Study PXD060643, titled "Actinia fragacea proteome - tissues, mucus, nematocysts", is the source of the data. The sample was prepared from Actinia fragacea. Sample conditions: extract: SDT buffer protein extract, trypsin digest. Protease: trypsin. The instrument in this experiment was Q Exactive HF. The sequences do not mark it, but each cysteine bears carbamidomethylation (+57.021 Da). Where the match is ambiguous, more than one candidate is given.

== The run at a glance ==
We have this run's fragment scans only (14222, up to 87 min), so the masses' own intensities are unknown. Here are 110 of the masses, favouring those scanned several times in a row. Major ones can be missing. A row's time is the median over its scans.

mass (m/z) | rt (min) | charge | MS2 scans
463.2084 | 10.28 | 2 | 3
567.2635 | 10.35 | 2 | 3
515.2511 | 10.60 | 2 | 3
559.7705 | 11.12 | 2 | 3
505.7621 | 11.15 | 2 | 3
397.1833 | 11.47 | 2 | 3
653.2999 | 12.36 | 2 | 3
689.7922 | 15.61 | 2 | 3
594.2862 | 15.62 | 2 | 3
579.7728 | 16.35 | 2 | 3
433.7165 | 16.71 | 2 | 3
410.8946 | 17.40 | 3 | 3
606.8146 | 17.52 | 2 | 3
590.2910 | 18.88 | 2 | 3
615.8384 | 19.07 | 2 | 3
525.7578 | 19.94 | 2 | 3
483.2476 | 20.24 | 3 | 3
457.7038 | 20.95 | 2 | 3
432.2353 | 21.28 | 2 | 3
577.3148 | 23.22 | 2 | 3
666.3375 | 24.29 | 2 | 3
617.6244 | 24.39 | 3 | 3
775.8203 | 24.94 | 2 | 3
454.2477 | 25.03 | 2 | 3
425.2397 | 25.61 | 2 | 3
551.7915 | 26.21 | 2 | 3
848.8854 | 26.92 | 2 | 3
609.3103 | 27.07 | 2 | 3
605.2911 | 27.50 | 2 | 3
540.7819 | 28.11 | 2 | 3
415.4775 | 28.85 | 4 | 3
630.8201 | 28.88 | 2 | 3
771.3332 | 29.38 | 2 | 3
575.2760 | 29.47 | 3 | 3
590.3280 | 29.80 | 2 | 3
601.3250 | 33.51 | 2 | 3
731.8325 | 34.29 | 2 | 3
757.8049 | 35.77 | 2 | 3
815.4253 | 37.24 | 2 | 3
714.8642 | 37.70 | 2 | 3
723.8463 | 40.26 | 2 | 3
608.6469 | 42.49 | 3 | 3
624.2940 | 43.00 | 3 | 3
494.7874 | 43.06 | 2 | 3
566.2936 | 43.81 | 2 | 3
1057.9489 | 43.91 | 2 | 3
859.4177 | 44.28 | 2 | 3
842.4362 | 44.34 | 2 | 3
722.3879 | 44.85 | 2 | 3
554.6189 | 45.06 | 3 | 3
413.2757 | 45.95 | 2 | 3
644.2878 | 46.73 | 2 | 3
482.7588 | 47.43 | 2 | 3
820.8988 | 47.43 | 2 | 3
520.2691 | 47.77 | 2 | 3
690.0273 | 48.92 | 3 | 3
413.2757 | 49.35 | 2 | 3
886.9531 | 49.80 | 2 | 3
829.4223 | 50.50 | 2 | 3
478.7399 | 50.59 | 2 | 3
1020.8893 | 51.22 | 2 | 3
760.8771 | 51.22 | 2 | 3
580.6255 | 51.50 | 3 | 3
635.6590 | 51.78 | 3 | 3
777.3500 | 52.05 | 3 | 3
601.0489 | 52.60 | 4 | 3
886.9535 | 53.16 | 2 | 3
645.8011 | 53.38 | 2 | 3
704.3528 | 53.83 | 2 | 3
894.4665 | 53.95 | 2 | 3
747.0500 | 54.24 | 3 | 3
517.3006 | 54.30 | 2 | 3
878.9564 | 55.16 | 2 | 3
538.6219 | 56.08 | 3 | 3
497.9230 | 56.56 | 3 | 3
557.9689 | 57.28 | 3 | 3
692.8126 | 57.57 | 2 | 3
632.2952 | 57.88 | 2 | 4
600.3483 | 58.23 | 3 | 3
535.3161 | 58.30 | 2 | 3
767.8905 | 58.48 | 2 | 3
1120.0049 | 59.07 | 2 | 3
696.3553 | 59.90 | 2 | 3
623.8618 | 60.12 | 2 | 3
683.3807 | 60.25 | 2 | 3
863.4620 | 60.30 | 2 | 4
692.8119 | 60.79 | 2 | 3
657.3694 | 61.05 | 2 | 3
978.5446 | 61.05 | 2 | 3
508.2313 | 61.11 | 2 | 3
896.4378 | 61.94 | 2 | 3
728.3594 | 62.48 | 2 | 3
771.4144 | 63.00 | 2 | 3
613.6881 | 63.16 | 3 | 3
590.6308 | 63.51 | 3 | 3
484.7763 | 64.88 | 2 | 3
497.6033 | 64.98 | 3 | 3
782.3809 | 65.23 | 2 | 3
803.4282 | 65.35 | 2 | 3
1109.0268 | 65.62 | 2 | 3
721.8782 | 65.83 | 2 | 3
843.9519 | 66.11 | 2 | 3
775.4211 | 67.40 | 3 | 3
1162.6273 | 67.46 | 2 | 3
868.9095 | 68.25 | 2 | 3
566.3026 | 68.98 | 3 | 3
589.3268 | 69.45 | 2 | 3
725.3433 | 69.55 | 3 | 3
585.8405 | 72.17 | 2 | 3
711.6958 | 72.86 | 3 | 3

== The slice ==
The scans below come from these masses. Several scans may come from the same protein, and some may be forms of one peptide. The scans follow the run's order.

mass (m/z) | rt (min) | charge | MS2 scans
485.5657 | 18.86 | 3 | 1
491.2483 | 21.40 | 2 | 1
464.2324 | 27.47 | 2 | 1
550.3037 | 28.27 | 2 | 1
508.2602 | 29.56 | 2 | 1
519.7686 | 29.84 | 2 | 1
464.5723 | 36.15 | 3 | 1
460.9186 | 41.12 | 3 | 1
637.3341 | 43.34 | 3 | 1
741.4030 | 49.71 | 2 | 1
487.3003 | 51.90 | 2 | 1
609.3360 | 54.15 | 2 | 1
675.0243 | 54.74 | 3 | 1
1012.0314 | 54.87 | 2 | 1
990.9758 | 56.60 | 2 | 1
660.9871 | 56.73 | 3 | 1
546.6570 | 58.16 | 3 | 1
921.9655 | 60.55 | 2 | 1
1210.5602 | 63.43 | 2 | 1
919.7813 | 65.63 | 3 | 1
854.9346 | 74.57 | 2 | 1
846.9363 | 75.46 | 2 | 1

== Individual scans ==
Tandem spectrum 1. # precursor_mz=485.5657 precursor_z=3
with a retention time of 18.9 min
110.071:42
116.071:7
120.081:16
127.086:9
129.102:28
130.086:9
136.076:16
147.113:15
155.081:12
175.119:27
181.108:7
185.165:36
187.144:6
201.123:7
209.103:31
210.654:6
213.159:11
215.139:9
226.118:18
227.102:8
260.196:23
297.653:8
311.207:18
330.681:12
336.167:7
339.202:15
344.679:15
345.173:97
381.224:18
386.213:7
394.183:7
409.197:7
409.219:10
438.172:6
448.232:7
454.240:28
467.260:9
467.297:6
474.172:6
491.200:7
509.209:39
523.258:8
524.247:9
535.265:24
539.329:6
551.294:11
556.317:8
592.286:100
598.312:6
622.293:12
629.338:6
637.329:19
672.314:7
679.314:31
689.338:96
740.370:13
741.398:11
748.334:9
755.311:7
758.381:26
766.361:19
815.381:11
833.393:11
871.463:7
Fragment matches:
y1 +R 175.119
y3 +CL 448.232
y4 +S 535.265
y5 +G 592.286
y6 +P 689.338
y6++ 345.173
y8 +GS 833.393
b2 +AH 209.103
b4 +GQ 394.183
b5 +D 509.209
b6 +L 622.293
b7 +G 679.314
y6-NH3 672.314
y6-H2O++ 336.167
y8-H2O 815.381
b5-H2O 491.200
b8-H2O 748.334
a2 181.108
int PG-CO 127.086
int PG 155.081
int HGQD 438.172
imm H 110.071
Match: AHGQDLGSPGSCLR
Posterior probability: 0.99

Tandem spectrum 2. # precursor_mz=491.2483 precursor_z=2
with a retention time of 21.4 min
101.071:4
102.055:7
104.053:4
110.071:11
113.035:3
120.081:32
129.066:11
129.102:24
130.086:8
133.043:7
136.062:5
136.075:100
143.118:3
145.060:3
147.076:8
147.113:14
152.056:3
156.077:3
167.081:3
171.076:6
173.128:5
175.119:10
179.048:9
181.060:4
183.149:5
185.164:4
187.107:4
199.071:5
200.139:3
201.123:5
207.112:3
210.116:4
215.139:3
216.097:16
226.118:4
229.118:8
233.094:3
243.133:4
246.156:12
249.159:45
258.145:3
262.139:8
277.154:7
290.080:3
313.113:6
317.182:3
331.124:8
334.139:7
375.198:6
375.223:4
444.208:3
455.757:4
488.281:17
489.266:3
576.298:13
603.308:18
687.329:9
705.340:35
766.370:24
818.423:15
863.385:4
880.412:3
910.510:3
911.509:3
Fragment matches:
y1 +K 147.113
y2 +D 262.139
y3 +L 375.223
y4 +N 489.266
y5 +S 576.298
y6 +E 705.340
y7 +L 818.423
b2 +YL 277.154
y1-H2O 129.102
y1-NH3 130.086
y6-H2O 687.329
a2 249.159
int LD-CO 201.123
int LE-CO 215.139
int LD 229.118
int LE 243.133
int ESN-H2O 313.113
int ESN 331.124
int LESN 444.208
imm E 102.055
imm Y 136.075
Match: YLESNLDK
Posterior probability: 0.99
Apparently also in the isolation window: TNYDLEAR (2+, m/z 491.24): y1 175.119, b2 216.097, y2 246.156, y3 375.198, y4 488.281, y5 603.308, y6 766.370, y7 880.412

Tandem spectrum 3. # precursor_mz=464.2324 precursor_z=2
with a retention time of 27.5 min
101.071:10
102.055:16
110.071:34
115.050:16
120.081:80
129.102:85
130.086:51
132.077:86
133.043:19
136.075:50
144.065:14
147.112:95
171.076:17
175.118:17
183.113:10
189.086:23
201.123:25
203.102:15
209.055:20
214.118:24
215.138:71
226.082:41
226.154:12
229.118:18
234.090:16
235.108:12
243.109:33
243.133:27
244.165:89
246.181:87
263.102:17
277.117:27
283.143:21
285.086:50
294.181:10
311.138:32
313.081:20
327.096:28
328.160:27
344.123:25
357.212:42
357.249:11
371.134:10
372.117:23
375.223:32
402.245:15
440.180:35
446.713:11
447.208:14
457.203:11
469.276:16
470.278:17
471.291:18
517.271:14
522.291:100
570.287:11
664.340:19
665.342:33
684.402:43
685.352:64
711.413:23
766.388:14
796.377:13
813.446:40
Fragment matches:
y1 +K 147.112
y2 +V 246.181
y3 +E 375.223
y4 +F 522.291
y5 +Y 685.352
b2 +NQ 243.109
y1-H2O 129.102
y1-NH3 130.086
y3-H2O 357.212
b2-NH3 226.082
int YFE 440.180
imm Q 101.071
imm E 102.055
imm F 120.081
imm Y 136.075
Match: NQYFEVK
Posterior probability: 0.99

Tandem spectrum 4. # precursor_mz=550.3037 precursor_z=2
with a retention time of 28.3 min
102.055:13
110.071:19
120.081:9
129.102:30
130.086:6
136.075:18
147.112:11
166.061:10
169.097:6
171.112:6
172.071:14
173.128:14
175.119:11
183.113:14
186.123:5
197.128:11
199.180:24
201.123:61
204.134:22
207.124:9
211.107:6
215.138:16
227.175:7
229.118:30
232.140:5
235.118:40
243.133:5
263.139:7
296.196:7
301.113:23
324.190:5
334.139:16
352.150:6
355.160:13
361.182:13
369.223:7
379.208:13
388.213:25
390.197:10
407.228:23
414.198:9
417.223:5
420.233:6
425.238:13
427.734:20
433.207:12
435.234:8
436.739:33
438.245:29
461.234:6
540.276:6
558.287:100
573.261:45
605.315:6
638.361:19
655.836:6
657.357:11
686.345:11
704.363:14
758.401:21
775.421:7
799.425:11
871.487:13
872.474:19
Fragment matches:
y1 +K 147.112
y2 +G 204.134
y4 +GE 390.197
y5 +A 461.234
y6 +P 558.287
y7 +V 657.357
y8 +T 758.401
y9 +I 871.487
b2 +EV 229.118
y1-H2O 129.102
y1-NH3 130.086
y2-H2O 186.123
y6-H2O 540.276
y9-NH3++ 427.734
b2-H2O 211.107
b3-H2O 324.190
b4-H2O 425.238
a1 102.055
a2 201.123
int PAGE 355.160
Match: EVITVPAGEGK
Posterior probability: 0.99

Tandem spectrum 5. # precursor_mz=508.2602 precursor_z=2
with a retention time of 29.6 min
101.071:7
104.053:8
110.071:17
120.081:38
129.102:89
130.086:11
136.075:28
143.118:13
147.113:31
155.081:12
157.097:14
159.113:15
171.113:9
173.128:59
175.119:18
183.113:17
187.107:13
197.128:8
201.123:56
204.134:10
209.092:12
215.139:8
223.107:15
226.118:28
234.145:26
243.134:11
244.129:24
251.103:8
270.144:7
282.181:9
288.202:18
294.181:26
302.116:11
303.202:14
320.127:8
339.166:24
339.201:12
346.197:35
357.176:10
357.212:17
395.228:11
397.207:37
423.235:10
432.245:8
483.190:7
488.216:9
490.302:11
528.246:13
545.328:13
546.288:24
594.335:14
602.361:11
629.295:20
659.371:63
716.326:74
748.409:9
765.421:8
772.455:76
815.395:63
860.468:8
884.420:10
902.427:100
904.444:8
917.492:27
Fragment matches:
y1 +K 147.113
y2 +S 234.145
y3 +Y 397.207
y4 +M 528.246
y5 +T 629.295
y6 +S 716.326
y7 +V 815.395
y8 +S 902.427
b2 +IS 201.123
y1-H2O 129.102
y1-NH3 130.086
y8-H2O 884.420
b2-H2O 183.113
b3-H2O 282.181
a2 173.128
int STM-H2O 302.116
int STM 320.127
int STMY 483.190
imm M 104.053
imm Y 136.075
Match: ISVSTMYSK
Posterior probability: 0.99

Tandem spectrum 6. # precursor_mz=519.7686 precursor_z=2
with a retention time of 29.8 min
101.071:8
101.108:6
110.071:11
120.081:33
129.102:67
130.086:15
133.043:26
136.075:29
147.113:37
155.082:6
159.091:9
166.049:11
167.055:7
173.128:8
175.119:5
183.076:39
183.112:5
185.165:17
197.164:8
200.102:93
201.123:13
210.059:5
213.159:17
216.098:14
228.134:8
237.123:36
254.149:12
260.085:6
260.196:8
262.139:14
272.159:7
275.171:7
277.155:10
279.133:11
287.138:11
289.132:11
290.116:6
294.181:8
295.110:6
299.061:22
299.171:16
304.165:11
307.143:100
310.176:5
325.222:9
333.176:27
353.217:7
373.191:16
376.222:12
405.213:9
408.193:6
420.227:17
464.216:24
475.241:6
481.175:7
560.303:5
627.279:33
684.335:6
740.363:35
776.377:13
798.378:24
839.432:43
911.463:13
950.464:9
Fragment matches:
y1 +K 147.113
y2 +D 262.139
y3 +A 333.176
y4 +M 464.216
y5 +Y 627.279
y6 +L 740.363
y7 +V 839.432
b2 +AQ 200.102
b3 +V 299.171
y1-H2O 129.102
y1-NH3 130.086
y8-NH3 950.464
y8-H2O++ 475.241
b2-NH3 183.076
int VLY 376.222
int LYM 408.193
int YMAD 481.175
imm Q 101.071
imm K 101.108
imm Y 136.075
Match: AQVLYMADK
Posterior probability: 0.99

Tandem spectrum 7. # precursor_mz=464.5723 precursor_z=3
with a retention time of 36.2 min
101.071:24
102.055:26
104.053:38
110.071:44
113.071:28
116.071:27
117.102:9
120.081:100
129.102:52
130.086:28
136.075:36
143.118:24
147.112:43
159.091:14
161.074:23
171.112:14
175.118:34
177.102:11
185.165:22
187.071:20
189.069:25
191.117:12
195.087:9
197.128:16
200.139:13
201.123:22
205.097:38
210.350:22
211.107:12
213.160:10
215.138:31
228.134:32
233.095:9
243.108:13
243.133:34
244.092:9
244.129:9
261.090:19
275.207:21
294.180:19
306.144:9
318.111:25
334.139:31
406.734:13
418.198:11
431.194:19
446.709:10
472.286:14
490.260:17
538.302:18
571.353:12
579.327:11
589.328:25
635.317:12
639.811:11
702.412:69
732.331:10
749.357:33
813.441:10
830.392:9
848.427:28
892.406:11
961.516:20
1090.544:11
Fragment matches:
y1 +K 147.112
y2 +K 275.207
y5 +NMD 635.317
y6 +N 749.357
y7 +V 848.427
y8 +L 961.516
y9 +E 1090.544
y11++ +GM 639.811
b2 +LG 171.112
b4 +ME 431.194
y1-H2O 129.102
y1-NH3 130.086
y6-NH3 732.331
a2 143.118
int GME 318.111
imm E 102.055
imm M 104.053
Match: LGMELVNNMDKK
Posterior probability: 0.99

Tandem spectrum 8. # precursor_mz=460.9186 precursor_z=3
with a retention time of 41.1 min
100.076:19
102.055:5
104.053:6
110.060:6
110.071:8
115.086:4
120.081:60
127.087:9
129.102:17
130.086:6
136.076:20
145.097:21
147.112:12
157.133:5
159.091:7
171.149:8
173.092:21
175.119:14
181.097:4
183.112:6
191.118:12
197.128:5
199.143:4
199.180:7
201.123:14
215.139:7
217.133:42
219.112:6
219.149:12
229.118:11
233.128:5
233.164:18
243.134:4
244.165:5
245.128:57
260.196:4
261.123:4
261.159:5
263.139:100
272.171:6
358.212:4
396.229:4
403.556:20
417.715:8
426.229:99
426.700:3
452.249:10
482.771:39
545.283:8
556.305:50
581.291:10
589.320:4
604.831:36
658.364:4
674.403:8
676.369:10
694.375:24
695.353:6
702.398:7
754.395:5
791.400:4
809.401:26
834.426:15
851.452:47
Fragment matches:
y1 +R 175.119
y2 +P 272.171
y5 +YYR 754.395
y6 +P 851.452
y6++ 426.229
y7++ +I 482.771
y8++ +F 556.305
y9++ +P 604.831
y9+++ 403.556
b2 +AT 173.092
y6-NH3 834.426
y6-NH3++ 417.715
a2 145.097
int PF-CO 217.133
int PY-CO 233.128
int FI-CO 233.164
int PF 245.128
int PY 261.123
int FI 261.159
int PFI 358.212
imm F 120.081
imm Y 136.076
Match: ATPFIPYYRPR
Posterior probability: 0.99

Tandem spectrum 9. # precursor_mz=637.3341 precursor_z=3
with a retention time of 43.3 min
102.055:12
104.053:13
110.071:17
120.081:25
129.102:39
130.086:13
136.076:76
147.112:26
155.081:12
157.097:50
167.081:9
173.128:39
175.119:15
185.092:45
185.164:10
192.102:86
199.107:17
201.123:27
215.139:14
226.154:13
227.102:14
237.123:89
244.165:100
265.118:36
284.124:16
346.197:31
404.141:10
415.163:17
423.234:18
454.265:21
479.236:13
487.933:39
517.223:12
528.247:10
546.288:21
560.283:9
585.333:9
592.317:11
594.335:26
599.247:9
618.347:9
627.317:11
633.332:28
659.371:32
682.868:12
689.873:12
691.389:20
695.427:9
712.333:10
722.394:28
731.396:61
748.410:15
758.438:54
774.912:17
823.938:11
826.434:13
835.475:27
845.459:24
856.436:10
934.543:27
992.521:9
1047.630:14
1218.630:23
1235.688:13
Fragment matches:
y1 +K 147.112
y2 +P 244.165
y5 +NQV 585.333
y6 +H 722.394
y7 +I 835.475
y8 +V 934.543
y9 +I 1047.630
y11 +GM 1235.688
y11++ 618.347
y12++ +E 682.868
y13++ +P 731.396
y14++ +S 774.912
b2 +YT 265.118
y1-H2O 129.102
y1-NH3 130.086
y2-H2O 226.154
y4-NH3 454.265
b5-H2O 528.247
a2 237.123
int PEG 284.124
int PEGM 415.163
int HNQV 479.236
int PSPEGM 599.247
int PEGMIV 627.317
imm E 102.055
imm M 104.053
imm H 110.071
imm Y 136.076
Match: YTPSPEGMIVIHNQVPK
Posterior probability: 0.99

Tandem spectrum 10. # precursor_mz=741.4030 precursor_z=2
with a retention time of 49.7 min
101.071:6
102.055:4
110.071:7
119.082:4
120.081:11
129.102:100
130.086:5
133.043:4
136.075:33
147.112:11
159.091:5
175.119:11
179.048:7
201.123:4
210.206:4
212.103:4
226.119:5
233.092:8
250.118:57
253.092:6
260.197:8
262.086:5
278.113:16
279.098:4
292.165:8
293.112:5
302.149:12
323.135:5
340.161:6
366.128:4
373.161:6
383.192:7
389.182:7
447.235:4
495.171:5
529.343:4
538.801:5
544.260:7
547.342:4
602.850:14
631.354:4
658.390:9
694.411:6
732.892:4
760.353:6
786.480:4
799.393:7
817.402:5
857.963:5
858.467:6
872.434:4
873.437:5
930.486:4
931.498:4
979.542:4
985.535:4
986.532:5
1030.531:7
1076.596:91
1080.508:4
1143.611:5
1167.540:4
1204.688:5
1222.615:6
Fragment matches:
y1 +K 147.112
y2 +L 260.197
y5 +STV 547.342
y6 +F 694.411
y9 +GLD 979.542
y10 +P 1076.596
y10++ 538.801
y11 +K 1204.688
y11++ 602.850
b2 +NY 278.113
b11 1222.615
y1-H2O 129.102
y1-NH3 130.086
b3-NH3 389.182
a2 250.118
parent-NH3++ 732.892
int TV 201.123
int YK 292.165
int PGLD 383.192
imm F 120.081
imm Y 136.075
Match: NYKPGLDFSTVLK
Posterior probability: 0.99

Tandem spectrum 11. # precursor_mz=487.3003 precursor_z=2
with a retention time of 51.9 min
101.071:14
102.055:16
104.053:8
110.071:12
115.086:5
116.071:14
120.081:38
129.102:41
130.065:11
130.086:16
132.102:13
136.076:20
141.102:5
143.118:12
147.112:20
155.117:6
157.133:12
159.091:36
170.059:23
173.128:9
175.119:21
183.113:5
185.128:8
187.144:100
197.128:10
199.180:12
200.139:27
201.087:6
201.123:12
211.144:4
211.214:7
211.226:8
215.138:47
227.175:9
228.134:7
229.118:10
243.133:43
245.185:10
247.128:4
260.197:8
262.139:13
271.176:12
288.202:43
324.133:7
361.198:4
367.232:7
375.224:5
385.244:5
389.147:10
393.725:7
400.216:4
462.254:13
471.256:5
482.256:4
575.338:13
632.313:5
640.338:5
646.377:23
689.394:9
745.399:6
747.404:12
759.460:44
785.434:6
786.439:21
Fragment matches:
y1 +K 147.112
y2 +D 262.139
y3 +L 375.224
y4 +S 462.254
y5 +L 575.338
y6 +A 646.377
y7 +L 759.460
b2 +TL 215.138
y1-H2O 129.102
y1-NH3 130.086
b2-H2O 197.128
a2 187.144
int LALS 385.244
Match: TLLALSLDK
Posterior probability: 0.99

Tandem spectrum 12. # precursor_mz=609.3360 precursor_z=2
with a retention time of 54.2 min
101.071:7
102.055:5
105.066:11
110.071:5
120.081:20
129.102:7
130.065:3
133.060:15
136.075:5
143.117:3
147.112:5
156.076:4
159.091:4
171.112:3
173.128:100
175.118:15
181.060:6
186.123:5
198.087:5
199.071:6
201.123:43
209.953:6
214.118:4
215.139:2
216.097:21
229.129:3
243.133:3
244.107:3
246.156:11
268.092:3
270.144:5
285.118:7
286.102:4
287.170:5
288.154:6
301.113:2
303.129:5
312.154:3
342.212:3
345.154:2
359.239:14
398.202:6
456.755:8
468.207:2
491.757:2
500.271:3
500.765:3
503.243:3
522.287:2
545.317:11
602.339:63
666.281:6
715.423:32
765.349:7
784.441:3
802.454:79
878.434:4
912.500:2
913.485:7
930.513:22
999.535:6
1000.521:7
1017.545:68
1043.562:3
Fragment matches:
y1 +R 175.118
y2 +A 246.156
y3 +I 359.239
y4 +W 545.317
y5 +G 602.339
y6 +L 715.423
y7 +S 802.454
y8 +Q 930.513
y9 +S 1017.545
b2 +SL 201.123
b3 +S 288.154
b5 +QS 503.243
y2-NH3 229.129
y3-NH3 342.212
y7-H2O 784.441
y8-H2O 912.500
y8-NH3 913.485
y8-H2O++ 456.755
y9-H2O 999.535
y9-NH3 1000.521
y9-H2O++ 500.271
y9-NH3++ 500.765
b3-H2O 270.144
b4-H2O 398.202
a2 173.128
int LG-CO 143.117
int LG 171.112
int SQ-H2O 198.087
int SQ 216.097
int GW 244.107
int SQS-H2O 285.118
int SQS 303.129
imm Q 101.071
imm W 159.091
Match: SLSQSLGWIAR
Posterior probability: 0.99

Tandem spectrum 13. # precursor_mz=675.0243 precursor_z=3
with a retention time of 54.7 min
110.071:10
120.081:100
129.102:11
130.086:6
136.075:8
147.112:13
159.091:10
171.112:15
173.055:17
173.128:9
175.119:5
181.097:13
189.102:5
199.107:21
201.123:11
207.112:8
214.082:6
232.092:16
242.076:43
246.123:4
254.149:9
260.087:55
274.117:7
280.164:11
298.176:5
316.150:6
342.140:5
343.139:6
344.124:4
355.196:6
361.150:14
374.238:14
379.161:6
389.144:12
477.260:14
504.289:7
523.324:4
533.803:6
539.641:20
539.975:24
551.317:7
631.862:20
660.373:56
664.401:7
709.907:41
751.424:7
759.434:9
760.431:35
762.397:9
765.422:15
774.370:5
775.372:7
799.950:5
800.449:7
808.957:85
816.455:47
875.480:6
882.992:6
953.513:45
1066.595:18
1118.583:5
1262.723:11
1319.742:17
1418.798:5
Fragment matches:
y1 +K 147.112
y4 +GGL 374.238
y8 759.434
y9 +G 816.455
y10 +H 953.513
y10++ 477.260
y11 +L 1066.595
y11++ 533.803
y13 +PV 1262.723
y13++ 631.862
y14 +G 1319.742
y14++ 660.373
y15 +V 1418.798
y15++ 709.907
y16++ +T 760.431
y17++ +P 808.957
b2 +DG 173.055
b3 +S 260.087
y1-H2O 129.102
y1-NH3 130.086
y16-H2O++ 751.424
y17-H2O++ 799.950
y17-NH3++ 800.449
b3-H2O 242.076
b4-H2O 389.144
a3 232.092
int GL 171.112
int TV-CO 173.128
int PT-H2O 181.097
int PT 199.107
int TV 201.123
int VGP 254.149
int PTV-H2O 280.164
int PTV 298.176
int PTVG 355.196
int PVLHG 504.289
int PTVGPV 551.317
imm H 110.071
imm F 120.081
Match: DGSFPTVGPVLHGGSLQGGLK
Posterior probability: 0.99

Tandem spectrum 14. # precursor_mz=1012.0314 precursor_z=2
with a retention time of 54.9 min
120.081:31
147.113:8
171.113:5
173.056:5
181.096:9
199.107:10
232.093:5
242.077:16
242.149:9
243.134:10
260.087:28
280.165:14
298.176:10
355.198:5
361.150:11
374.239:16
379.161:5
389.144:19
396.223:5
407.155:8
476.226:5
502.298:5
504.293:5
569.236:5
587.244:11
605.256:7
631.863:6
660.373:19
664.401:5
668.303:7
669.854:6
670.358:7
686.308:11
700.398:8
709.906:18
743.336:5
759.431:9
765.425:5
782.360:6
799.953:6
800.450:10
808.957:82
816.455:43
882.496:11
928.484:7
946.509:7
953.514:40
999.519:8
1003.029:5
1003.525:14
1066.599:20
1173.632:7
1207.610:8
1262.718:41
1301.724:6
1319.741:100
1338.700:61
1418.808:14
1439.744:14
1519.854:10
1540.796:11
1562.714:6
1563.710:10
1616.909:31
The same neutral mass as scan 13, in a different charge state and at about the same time. Shared peaks include scan 13's y11, y13, y13++, y14, y14++, y15, y15++ and y17++.
Fragment matches:
y1 +K 147.113
y4 +GGL 374.239
y5 +Q 502.298
y8 +GSL 759.431
y9 +G 816.455
y10 +H 953.514
y11 +L 1066.599
y13 +PV 1262.718
y13++ 631.863
y14 +G 1319.741
y14++ 660.373
y15 +V 1418.808
y15++ 709.906
y16 +T 1519.854
y17 +P 1616.909
y17++ 808.957
y18++ +F 882.496
b2 +DG 173.056
b3 +S 260.087
b4 +F 407.155
b6 +PT 605.256
b12 1207.610
y14-H2O 1301.724
y17-H2O++ 799.953
y17-NH3++ 800.450
b3-H2O 242.077
b4-H2O 389.144
b6-H2O 587.244
b7-H2O 686.308
b8-H2O 743.336
a3 232.093
a4 379.161
parent-H2O++ 1003.029
parent-NH3++ 1003.525
int GL 171.113
int PT-H2O 181.096
int PT 199.107
int LQ 242.149
int PTV-H2O 280.165
int PTV 298.176
int PTVG 355.198
int PVLHG 504.293
imm F 120.081
Match: DGSFPTVGPVLHGGSLQGGLK
Posterior probability: 0.99

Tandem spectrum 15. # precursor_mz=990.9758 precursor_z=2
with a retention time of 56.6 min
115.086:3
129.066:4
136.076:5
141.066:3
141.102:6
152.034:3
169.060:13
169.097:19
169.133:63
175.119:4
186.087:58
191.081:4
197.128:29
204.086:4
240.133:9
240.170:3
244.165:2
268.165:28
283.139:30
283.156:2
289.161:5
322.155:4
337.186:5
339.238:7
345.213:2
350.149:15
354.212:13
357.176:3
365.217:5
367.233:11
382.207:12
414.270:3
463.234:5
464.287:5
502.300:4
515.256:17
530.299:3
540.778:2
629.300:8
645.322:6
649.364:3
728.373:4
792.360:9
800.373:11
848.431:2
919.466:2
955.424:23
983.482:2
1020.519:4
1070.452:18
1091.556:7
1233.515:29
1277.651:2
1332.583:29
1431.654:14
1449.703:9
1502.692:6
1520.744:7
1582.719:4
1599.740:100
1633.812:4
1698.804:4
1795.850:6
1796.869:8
Fragment matches:
y1 +R 175.119
y2 +N 289.161
y4 +PE 515.256
y5 +N 629.300
y6 +Y 792.360
y7 +Y 955.424
y8 +D 1070.452
y9 +Y 1233.515
y10 +V 1332.583
y11 +V 1431.654
y12 +A 1502.692
y13 +P 1599.740
y13++ 800.373
y14 +V 1698.804
y15 +P 1795.850
b2 +GQ 186.087
b3 +P 283.139
b4 +V 382.207
b7 +PAV 649.364
y13-NH3 1582.719
b2-NH3 169.060
a4 354.212
int PA-CO 141.102
int PA 169.097
int PV-CO 169.133
int PV 197.128
int VPA 268.165
int PVPA 365.217
int VPAV 367.233
int PVPAV 464.287
int PAVVY 530.299
int PAVVYD 645.322
imm Y 136.076
y15 M+1 1796.869
Match: GQPVPAVVYDYYNPENR
Posterior probability: 0.99

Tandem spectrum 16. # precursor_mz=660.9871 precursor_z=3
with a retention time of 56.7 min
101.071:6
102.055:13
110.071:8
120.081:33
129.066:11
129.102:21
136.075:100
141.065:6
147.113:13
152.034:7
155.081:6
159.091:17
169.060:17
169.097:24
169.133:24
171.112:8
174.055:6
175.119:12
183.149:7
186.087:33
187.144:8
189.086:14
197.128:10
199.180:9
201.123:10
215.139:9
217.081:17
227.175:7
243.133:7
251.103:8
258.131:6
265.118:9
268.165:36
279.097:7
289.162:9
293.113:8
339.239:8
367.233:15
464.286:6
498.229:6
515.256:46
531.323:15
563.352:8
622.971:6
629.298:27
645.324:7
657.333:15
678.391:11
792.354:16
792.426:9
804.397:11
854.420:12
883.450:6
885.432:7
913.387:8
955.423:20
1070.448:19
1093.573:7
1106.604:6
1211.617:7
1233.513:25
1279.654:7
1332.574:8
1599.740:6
The same neutral mass as scan 15, in a different charge state and at about the same time. Recurring here: scan 15's y4, y5, y6, y7, y8, y9, y10 and y13.
Fragment matches:
y1 +R 175.119
y2 +N 289.162
y4 +PE 515.256
y4++ 258.131
y5 +N 629.298
y6 +Y 792.354
y7 +Y 955.423
y8 +D 1070.448
y9 +Y 1233.513
y10 +V 1332.574
y13 +PAV 1599.740
b2 +GQ 186.087
y4-NH3 498.229
b2-NH3 169.060
int VPA 268.165
int VPAV 367.233
int PVPAV 464.286
int PVPAVV 563.352
int PAVVYD 645.324
imm Q 101.071
imm E 102.055
imm Y 136.075
Match: GQPVPAVVYDYYNPENR
Posterior probability: 0.99

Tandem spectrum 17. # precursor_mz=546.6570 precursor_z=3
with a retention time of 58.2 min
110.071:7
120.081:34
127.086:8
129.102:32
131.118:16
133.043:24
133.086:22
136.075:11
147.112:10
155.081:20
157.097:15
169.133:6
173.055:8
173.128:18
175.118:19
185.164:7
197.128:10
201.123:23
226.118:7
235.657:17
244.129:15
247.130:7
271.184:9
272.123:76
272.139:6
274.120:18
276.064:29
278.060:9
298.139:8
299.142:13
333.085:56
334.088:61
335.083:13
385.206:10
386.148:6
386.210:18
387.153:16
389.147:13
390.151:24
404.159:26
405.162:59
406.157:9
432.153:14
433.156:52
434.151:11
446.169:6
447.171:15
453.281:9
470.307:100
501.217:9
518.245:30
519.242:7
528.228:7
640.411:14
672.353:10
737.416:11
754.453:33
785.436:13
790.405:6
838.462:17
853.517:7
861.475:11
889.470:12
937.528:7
Fragment matches:
y1 +R 175.118
y4 +PVV 470.307
y4++ 235.657
y6 +GL 640.411
y7 +N 754.453
y8 +V 853.517
b2 +LS 201.123
b6 672.353
b7 +L 785.436
y4-NH3 453.281
a2 173.128
Match: LSLDKDLVNGLPVVR
Posterior probability: 0.99

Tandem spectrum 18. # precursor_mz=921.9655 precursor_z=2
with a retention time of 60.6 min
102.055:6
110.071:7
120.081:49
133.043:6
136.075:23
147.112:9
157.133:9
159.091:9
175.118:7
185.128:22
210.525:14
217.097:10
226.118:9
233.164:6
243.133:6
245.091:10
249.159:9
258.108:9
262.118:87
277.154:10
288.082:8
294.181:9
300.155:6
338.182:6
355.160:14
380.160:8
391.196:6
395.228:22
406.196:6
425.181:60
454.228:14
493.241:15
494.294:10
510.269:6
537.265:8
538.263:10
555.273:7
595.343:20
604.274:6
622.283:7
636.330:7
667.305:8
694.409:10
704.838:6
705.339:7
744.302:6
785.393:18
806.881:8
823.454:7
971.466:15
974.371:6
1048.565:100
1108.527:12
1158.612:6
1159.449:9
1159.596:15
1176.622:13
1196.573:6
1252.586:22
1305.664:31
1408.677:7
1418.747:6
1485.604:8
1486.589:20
Fragment matches:
y1 +K 147.112
y2 +F 294.181
y3 +T 395.228
y4 +V 494.294
y5 +T 595.343
y6 +V 694.409
y7 +E 823.454
y9 +PQ 1048.565
y10 +Q 1176.622
y11 +E 1305.664
y12 +L 1418.747
b2 +FN 262.118
b3 +Y 425.181
b4 +L 538.263
b5 +E 667.305
y2-NH3 277.154
y10-H2O 1158.612
y10-NH3 1159.596
b2-NH3 245.091
a4 510.269
int QP 226.118
int LE 243.133
int EQ 258.108
int EQP 355.160
int NYL 391.196
int YLE 406.196
int PQEV 454.228
int PQEVT 555.273
imm E 102.055
imm F 120.081
imm Y 136.075
Match: FNYLEQPQEVTVTFK
Posterior probability: 0.99

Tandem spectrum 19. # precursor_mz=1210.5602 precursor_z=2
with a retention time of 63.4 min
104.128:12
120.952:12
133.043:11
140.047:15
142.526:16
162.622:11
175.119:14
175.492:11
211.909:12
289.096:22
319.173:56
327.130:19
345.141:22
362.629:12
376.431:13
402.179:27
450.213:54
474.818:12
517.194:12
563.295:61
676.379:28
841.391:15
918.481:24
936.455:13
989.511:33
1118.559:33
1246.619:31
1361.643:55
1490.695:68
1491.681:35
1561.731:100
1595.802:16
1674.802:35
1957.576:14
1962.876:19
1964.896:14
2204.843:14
Fragment matches:
y1 +R 175.119
y3 +GS 319.173
y4 +M 450.213
y5 +L 563.295
y6 +I 676.379
y8 +NQ 918.481
y9 +A 989.511
y10 +E 1118.559
y11 +Q 1246.619
y12 +D 1361.643
y13 +E 1490.695
y14 +A 1561.731
y15 +L 1674.802
y17 +CQ 1962.876
b4 345.141
b4-H2O 327.130
b8-H2O 841.391
int CQ 289.096
int ICQ 402.179
imm C(cam) 133.043
Match: AGESICQLAEDQEANQILMGSR
Posterior probability: 0.99

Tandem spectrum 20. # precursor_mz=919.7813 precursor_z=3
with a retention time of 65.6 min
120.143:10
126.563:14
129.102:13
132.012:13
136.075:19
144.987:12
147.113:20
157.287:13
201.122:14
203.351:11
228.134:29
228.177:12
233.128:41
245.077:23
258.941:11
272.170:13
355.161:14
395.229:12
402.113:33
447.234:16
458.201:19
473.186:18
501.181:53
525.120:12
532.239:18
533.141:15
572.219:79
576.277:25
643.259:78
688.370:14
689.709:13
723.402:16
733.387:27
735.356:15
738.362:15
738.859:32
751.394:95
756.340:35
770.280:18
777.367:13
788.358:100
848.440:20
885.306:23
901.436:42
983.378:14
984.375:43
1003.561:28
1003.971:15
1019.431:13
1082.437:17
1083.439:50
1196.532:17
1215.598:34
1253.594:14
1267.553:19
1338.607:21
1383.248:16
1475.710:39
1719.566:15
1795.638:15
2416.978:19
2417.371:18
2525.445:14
Fragment matches:
y1 +K 147.113
y3 +WN 447.234
y4 +E 576.277
y6 +PD 788.358
y7 +L 901.436
y11 1215.598
y13 +PY 1475.710
y13++ 738.362
y18++ 1003.971
b2 +VQ 228.134
b7 751.394
b8 +P 848.440
y1-H2O 129.102
b7-H2O 733.387
a7 723.402
int QEP 355.161
int PPTV 395.229
int PSSPY 532.239
imm Y 136.075
Match: VQEPPTVPSSPYPYGGTVLPDEWNK
Posterior probability: 0.90

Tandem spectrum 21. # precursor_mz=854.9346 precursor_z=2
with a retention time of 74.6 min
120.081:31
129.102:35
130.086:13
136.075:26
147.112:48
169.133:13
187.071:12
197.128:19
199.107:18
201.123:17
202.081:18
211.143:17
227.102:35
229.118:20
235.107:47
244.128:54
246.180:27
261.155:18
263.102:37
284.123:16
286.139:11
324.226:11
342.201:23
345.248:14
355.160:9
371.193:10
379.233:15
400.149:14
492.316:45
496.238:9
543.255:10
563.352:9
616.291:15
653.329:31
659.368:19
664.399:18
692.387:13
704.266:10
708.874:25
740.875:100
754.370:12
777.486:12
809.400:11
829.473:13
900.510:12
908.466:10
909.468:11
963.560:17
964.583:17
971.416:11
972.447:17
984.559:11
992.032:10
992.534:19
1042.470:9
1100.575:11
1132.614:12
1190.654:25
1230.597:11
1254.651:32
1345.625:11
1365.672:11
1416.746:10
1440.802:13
Fragment matches:
y1 +K 147.112
y2 +V 246.180
y3 +V 345.248
y4 +F 492.316
y5 +A 563.352
y6 +T 664.399
y7 +L 777.486
y8 +W 963.560
y11 +GSM(ox) 1254.651
y13++ +PE 740.875
b2 +ID 229.118
y1-H2O 129.102
y1-NH3 130.086
y11-CH4SO 1190.654
y12-H2O 1365.672
y13-CH4SO 1416.746
y13-CH4SO++ 708.874
a2 201.123
int PEG 284.123
int PEGSM(ox)W 704.266
imm F 120.081
Match: IDPEGSM(ox)WLTAFVVK
Posterior probability: 0.99

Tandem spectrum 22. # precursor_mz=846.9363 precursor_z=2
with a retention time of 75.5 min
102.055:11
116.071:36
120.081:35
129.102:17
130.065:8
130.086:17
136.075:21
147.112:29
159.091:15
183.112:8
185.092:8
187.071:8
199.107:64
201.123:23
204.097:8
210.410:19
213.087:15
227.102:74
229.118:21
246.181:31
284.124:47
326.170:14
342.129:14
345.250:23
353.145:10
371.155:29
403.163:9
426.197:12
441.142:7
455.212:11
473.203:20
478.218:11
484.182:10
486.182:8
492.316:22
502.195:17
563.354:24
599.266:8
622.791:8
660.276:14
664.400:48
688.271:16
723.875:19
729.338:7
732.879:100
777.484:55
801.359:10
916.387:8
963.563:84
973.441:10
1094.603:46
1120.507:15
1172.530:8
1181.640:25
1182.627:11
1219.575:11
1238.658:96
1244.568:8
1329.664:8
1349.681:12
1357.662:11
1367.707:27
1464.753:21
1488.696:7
Relative to scan 21, this peptide measures about 16.00 Da lighter. Recurring here: that scan's y1, y2, y3, y4, y5, y6, y7 and y8. Shifted by that mass, divided by the ion's charge: that scan's y11 to 1238.658, y13++ to 732.879.
Fragment matches:
y1 +K 147.112
y2 +V 246.181
y3 +V 345.250
y4 +F 492.316
y5 +A 563.354
y6 +T 664.400
y7 +L 777.484
y8 +W 963.563
y9 +M 1094.603
y10 +S 1181.640
y11 +G 1238.658
y12 +E 1367.707
y13 +P 1464.753
y13++ 732.879
b2 +ID 229.118
b3 +P 326.170
b4 +E 455.212
b6 +GS 599.266
b8 +MW 916.387
y1-H2O 129.102
y1-NH3 130.086
y12-H2O 1349.681
y13-H2O++ 723.875
a2 201.123
int DP-CO 185.092
int EG 187.071
int PE-CO 199.107
int DP 213.087
int PE 227.102
int PEG 284.124
int DPE 342.129
int PEGS 371.155
int PEGSM 502.195
int PEGSMW 688.271
imm E 102.055
imm F 120.081
imm W 159.091
Match: IDPEGSMWLTAFVVK
Posterior probability: 0.99

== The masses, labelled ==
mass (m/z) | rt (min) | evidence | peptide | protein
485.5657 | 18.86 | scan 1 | AHGQDLGSPGSCLR | Collagen alpha-2(IV) chain-like (A0A6P8IPT2)
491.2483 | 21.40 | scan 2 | YLESNLDK | CD109 antigen (A0A6P8I7L3)
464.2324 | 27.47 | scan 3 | NQYFEVK | CD109 antigen (A0A6P8I7L3)
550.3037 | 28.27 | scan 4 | EVITVPAGEGK | CD109 antigen (A0A6P8I7L3)
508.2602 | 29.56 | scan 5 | ISVSTMYSK | CD109 antigen (A0A6P8I7L3)
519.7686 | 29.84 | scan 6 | AQVLYMADK | CD109 antigen (A0A6P8I7L3)
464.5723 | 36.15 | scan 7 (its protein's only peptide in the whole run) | LGMELVNNMDKK | Endothelin-converting enzyme 2-like (A0A6P8IQE4) (rests on one peptide)
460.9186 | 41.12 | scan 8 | ATPFIPYYRPR | CD109 antigen (A0A6P8I7L3)
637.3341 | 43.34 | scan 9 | YTPSPEGMIVIHNQVPK | CD109 antigen (A0A6P8I7L3)
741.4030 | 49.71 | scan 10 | NYKPGLDFSTVLK | CD109 antigen (A0A6P8I7L3)
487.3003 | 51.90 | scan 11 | TLLALSLDK | CD109 antigen (A0A6P8I7L3)
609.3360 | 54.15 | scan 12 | SLSQSLGWIAR | CD109 antigen (A0A6P8I7L3)
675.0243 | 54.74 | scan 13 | DGSFPTVGPVLHGGSLQGGLK | CD109 antigen (A0A6P8I7L3)
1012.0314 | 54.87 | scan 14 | DGSFPTVGPVLHGGSLQGGLK | CD109 antigen (A0A6P8I7L3)
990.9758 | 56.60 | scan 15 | GQPVPAVVYDYYNPENR | CD109 antigen (A0A6P8I7L3)
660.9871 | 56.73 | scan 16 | GQPVPAVVYDYYNPENR | CD109 antigen (A0A6P8I7L3)
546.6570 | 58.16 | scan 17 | LSLDKDLVNGLPVVR | CD109 antigen (A0A6P8I7L3)
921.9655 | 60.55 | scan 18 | FNYLEQPQEVTVTFK | CD109 antigen (A0A6P8I7L3)
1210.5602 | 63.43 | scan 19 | AGESICQLAEDQEANQILMGSR | Universal stress protein A-like protein (A0A6P8ITR2)
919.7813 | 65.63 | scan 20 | VQEPPTVPSSPYPYGGTVLPDEWNK | Universal stress protein A-like protein (A0A6P8ITR2)
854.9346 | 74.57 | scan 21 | IDPEGSM(ox)WLTAFVVK | CD109 antigen (A0A6P8I7L3)
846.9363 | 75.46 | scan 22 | IDPEGSMWLTAFVVK | CD109 antigen (A0A6P8I7L3)

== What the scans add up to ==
- Scans 2, 3, 4, 5, 6, 8, 9, 10, 11, 12, 13, 14, 15, 16, 17, 18, 21 and 22: 15 peptides of CD109 antigen (LOC116299474, A0A6P8I7L3, Actinia tenebrosa). These scans cover residues 212-218, 355-367, 386-394, 403-419, 793-807, 833-843, 1005-1019, 1034-1044, 1049-1069, 1102-1109, 1164-1174, 1184-1202 and 1406-1431 of its 1492 residues.
- Scans 19 and 20: 2 peptides of Universal stress protein A-like protein (LOC116304095, A0A6P8ITR2, Actinia tenebrosa). These scans cover residues 40-64 and 100-121 of its 155 residues.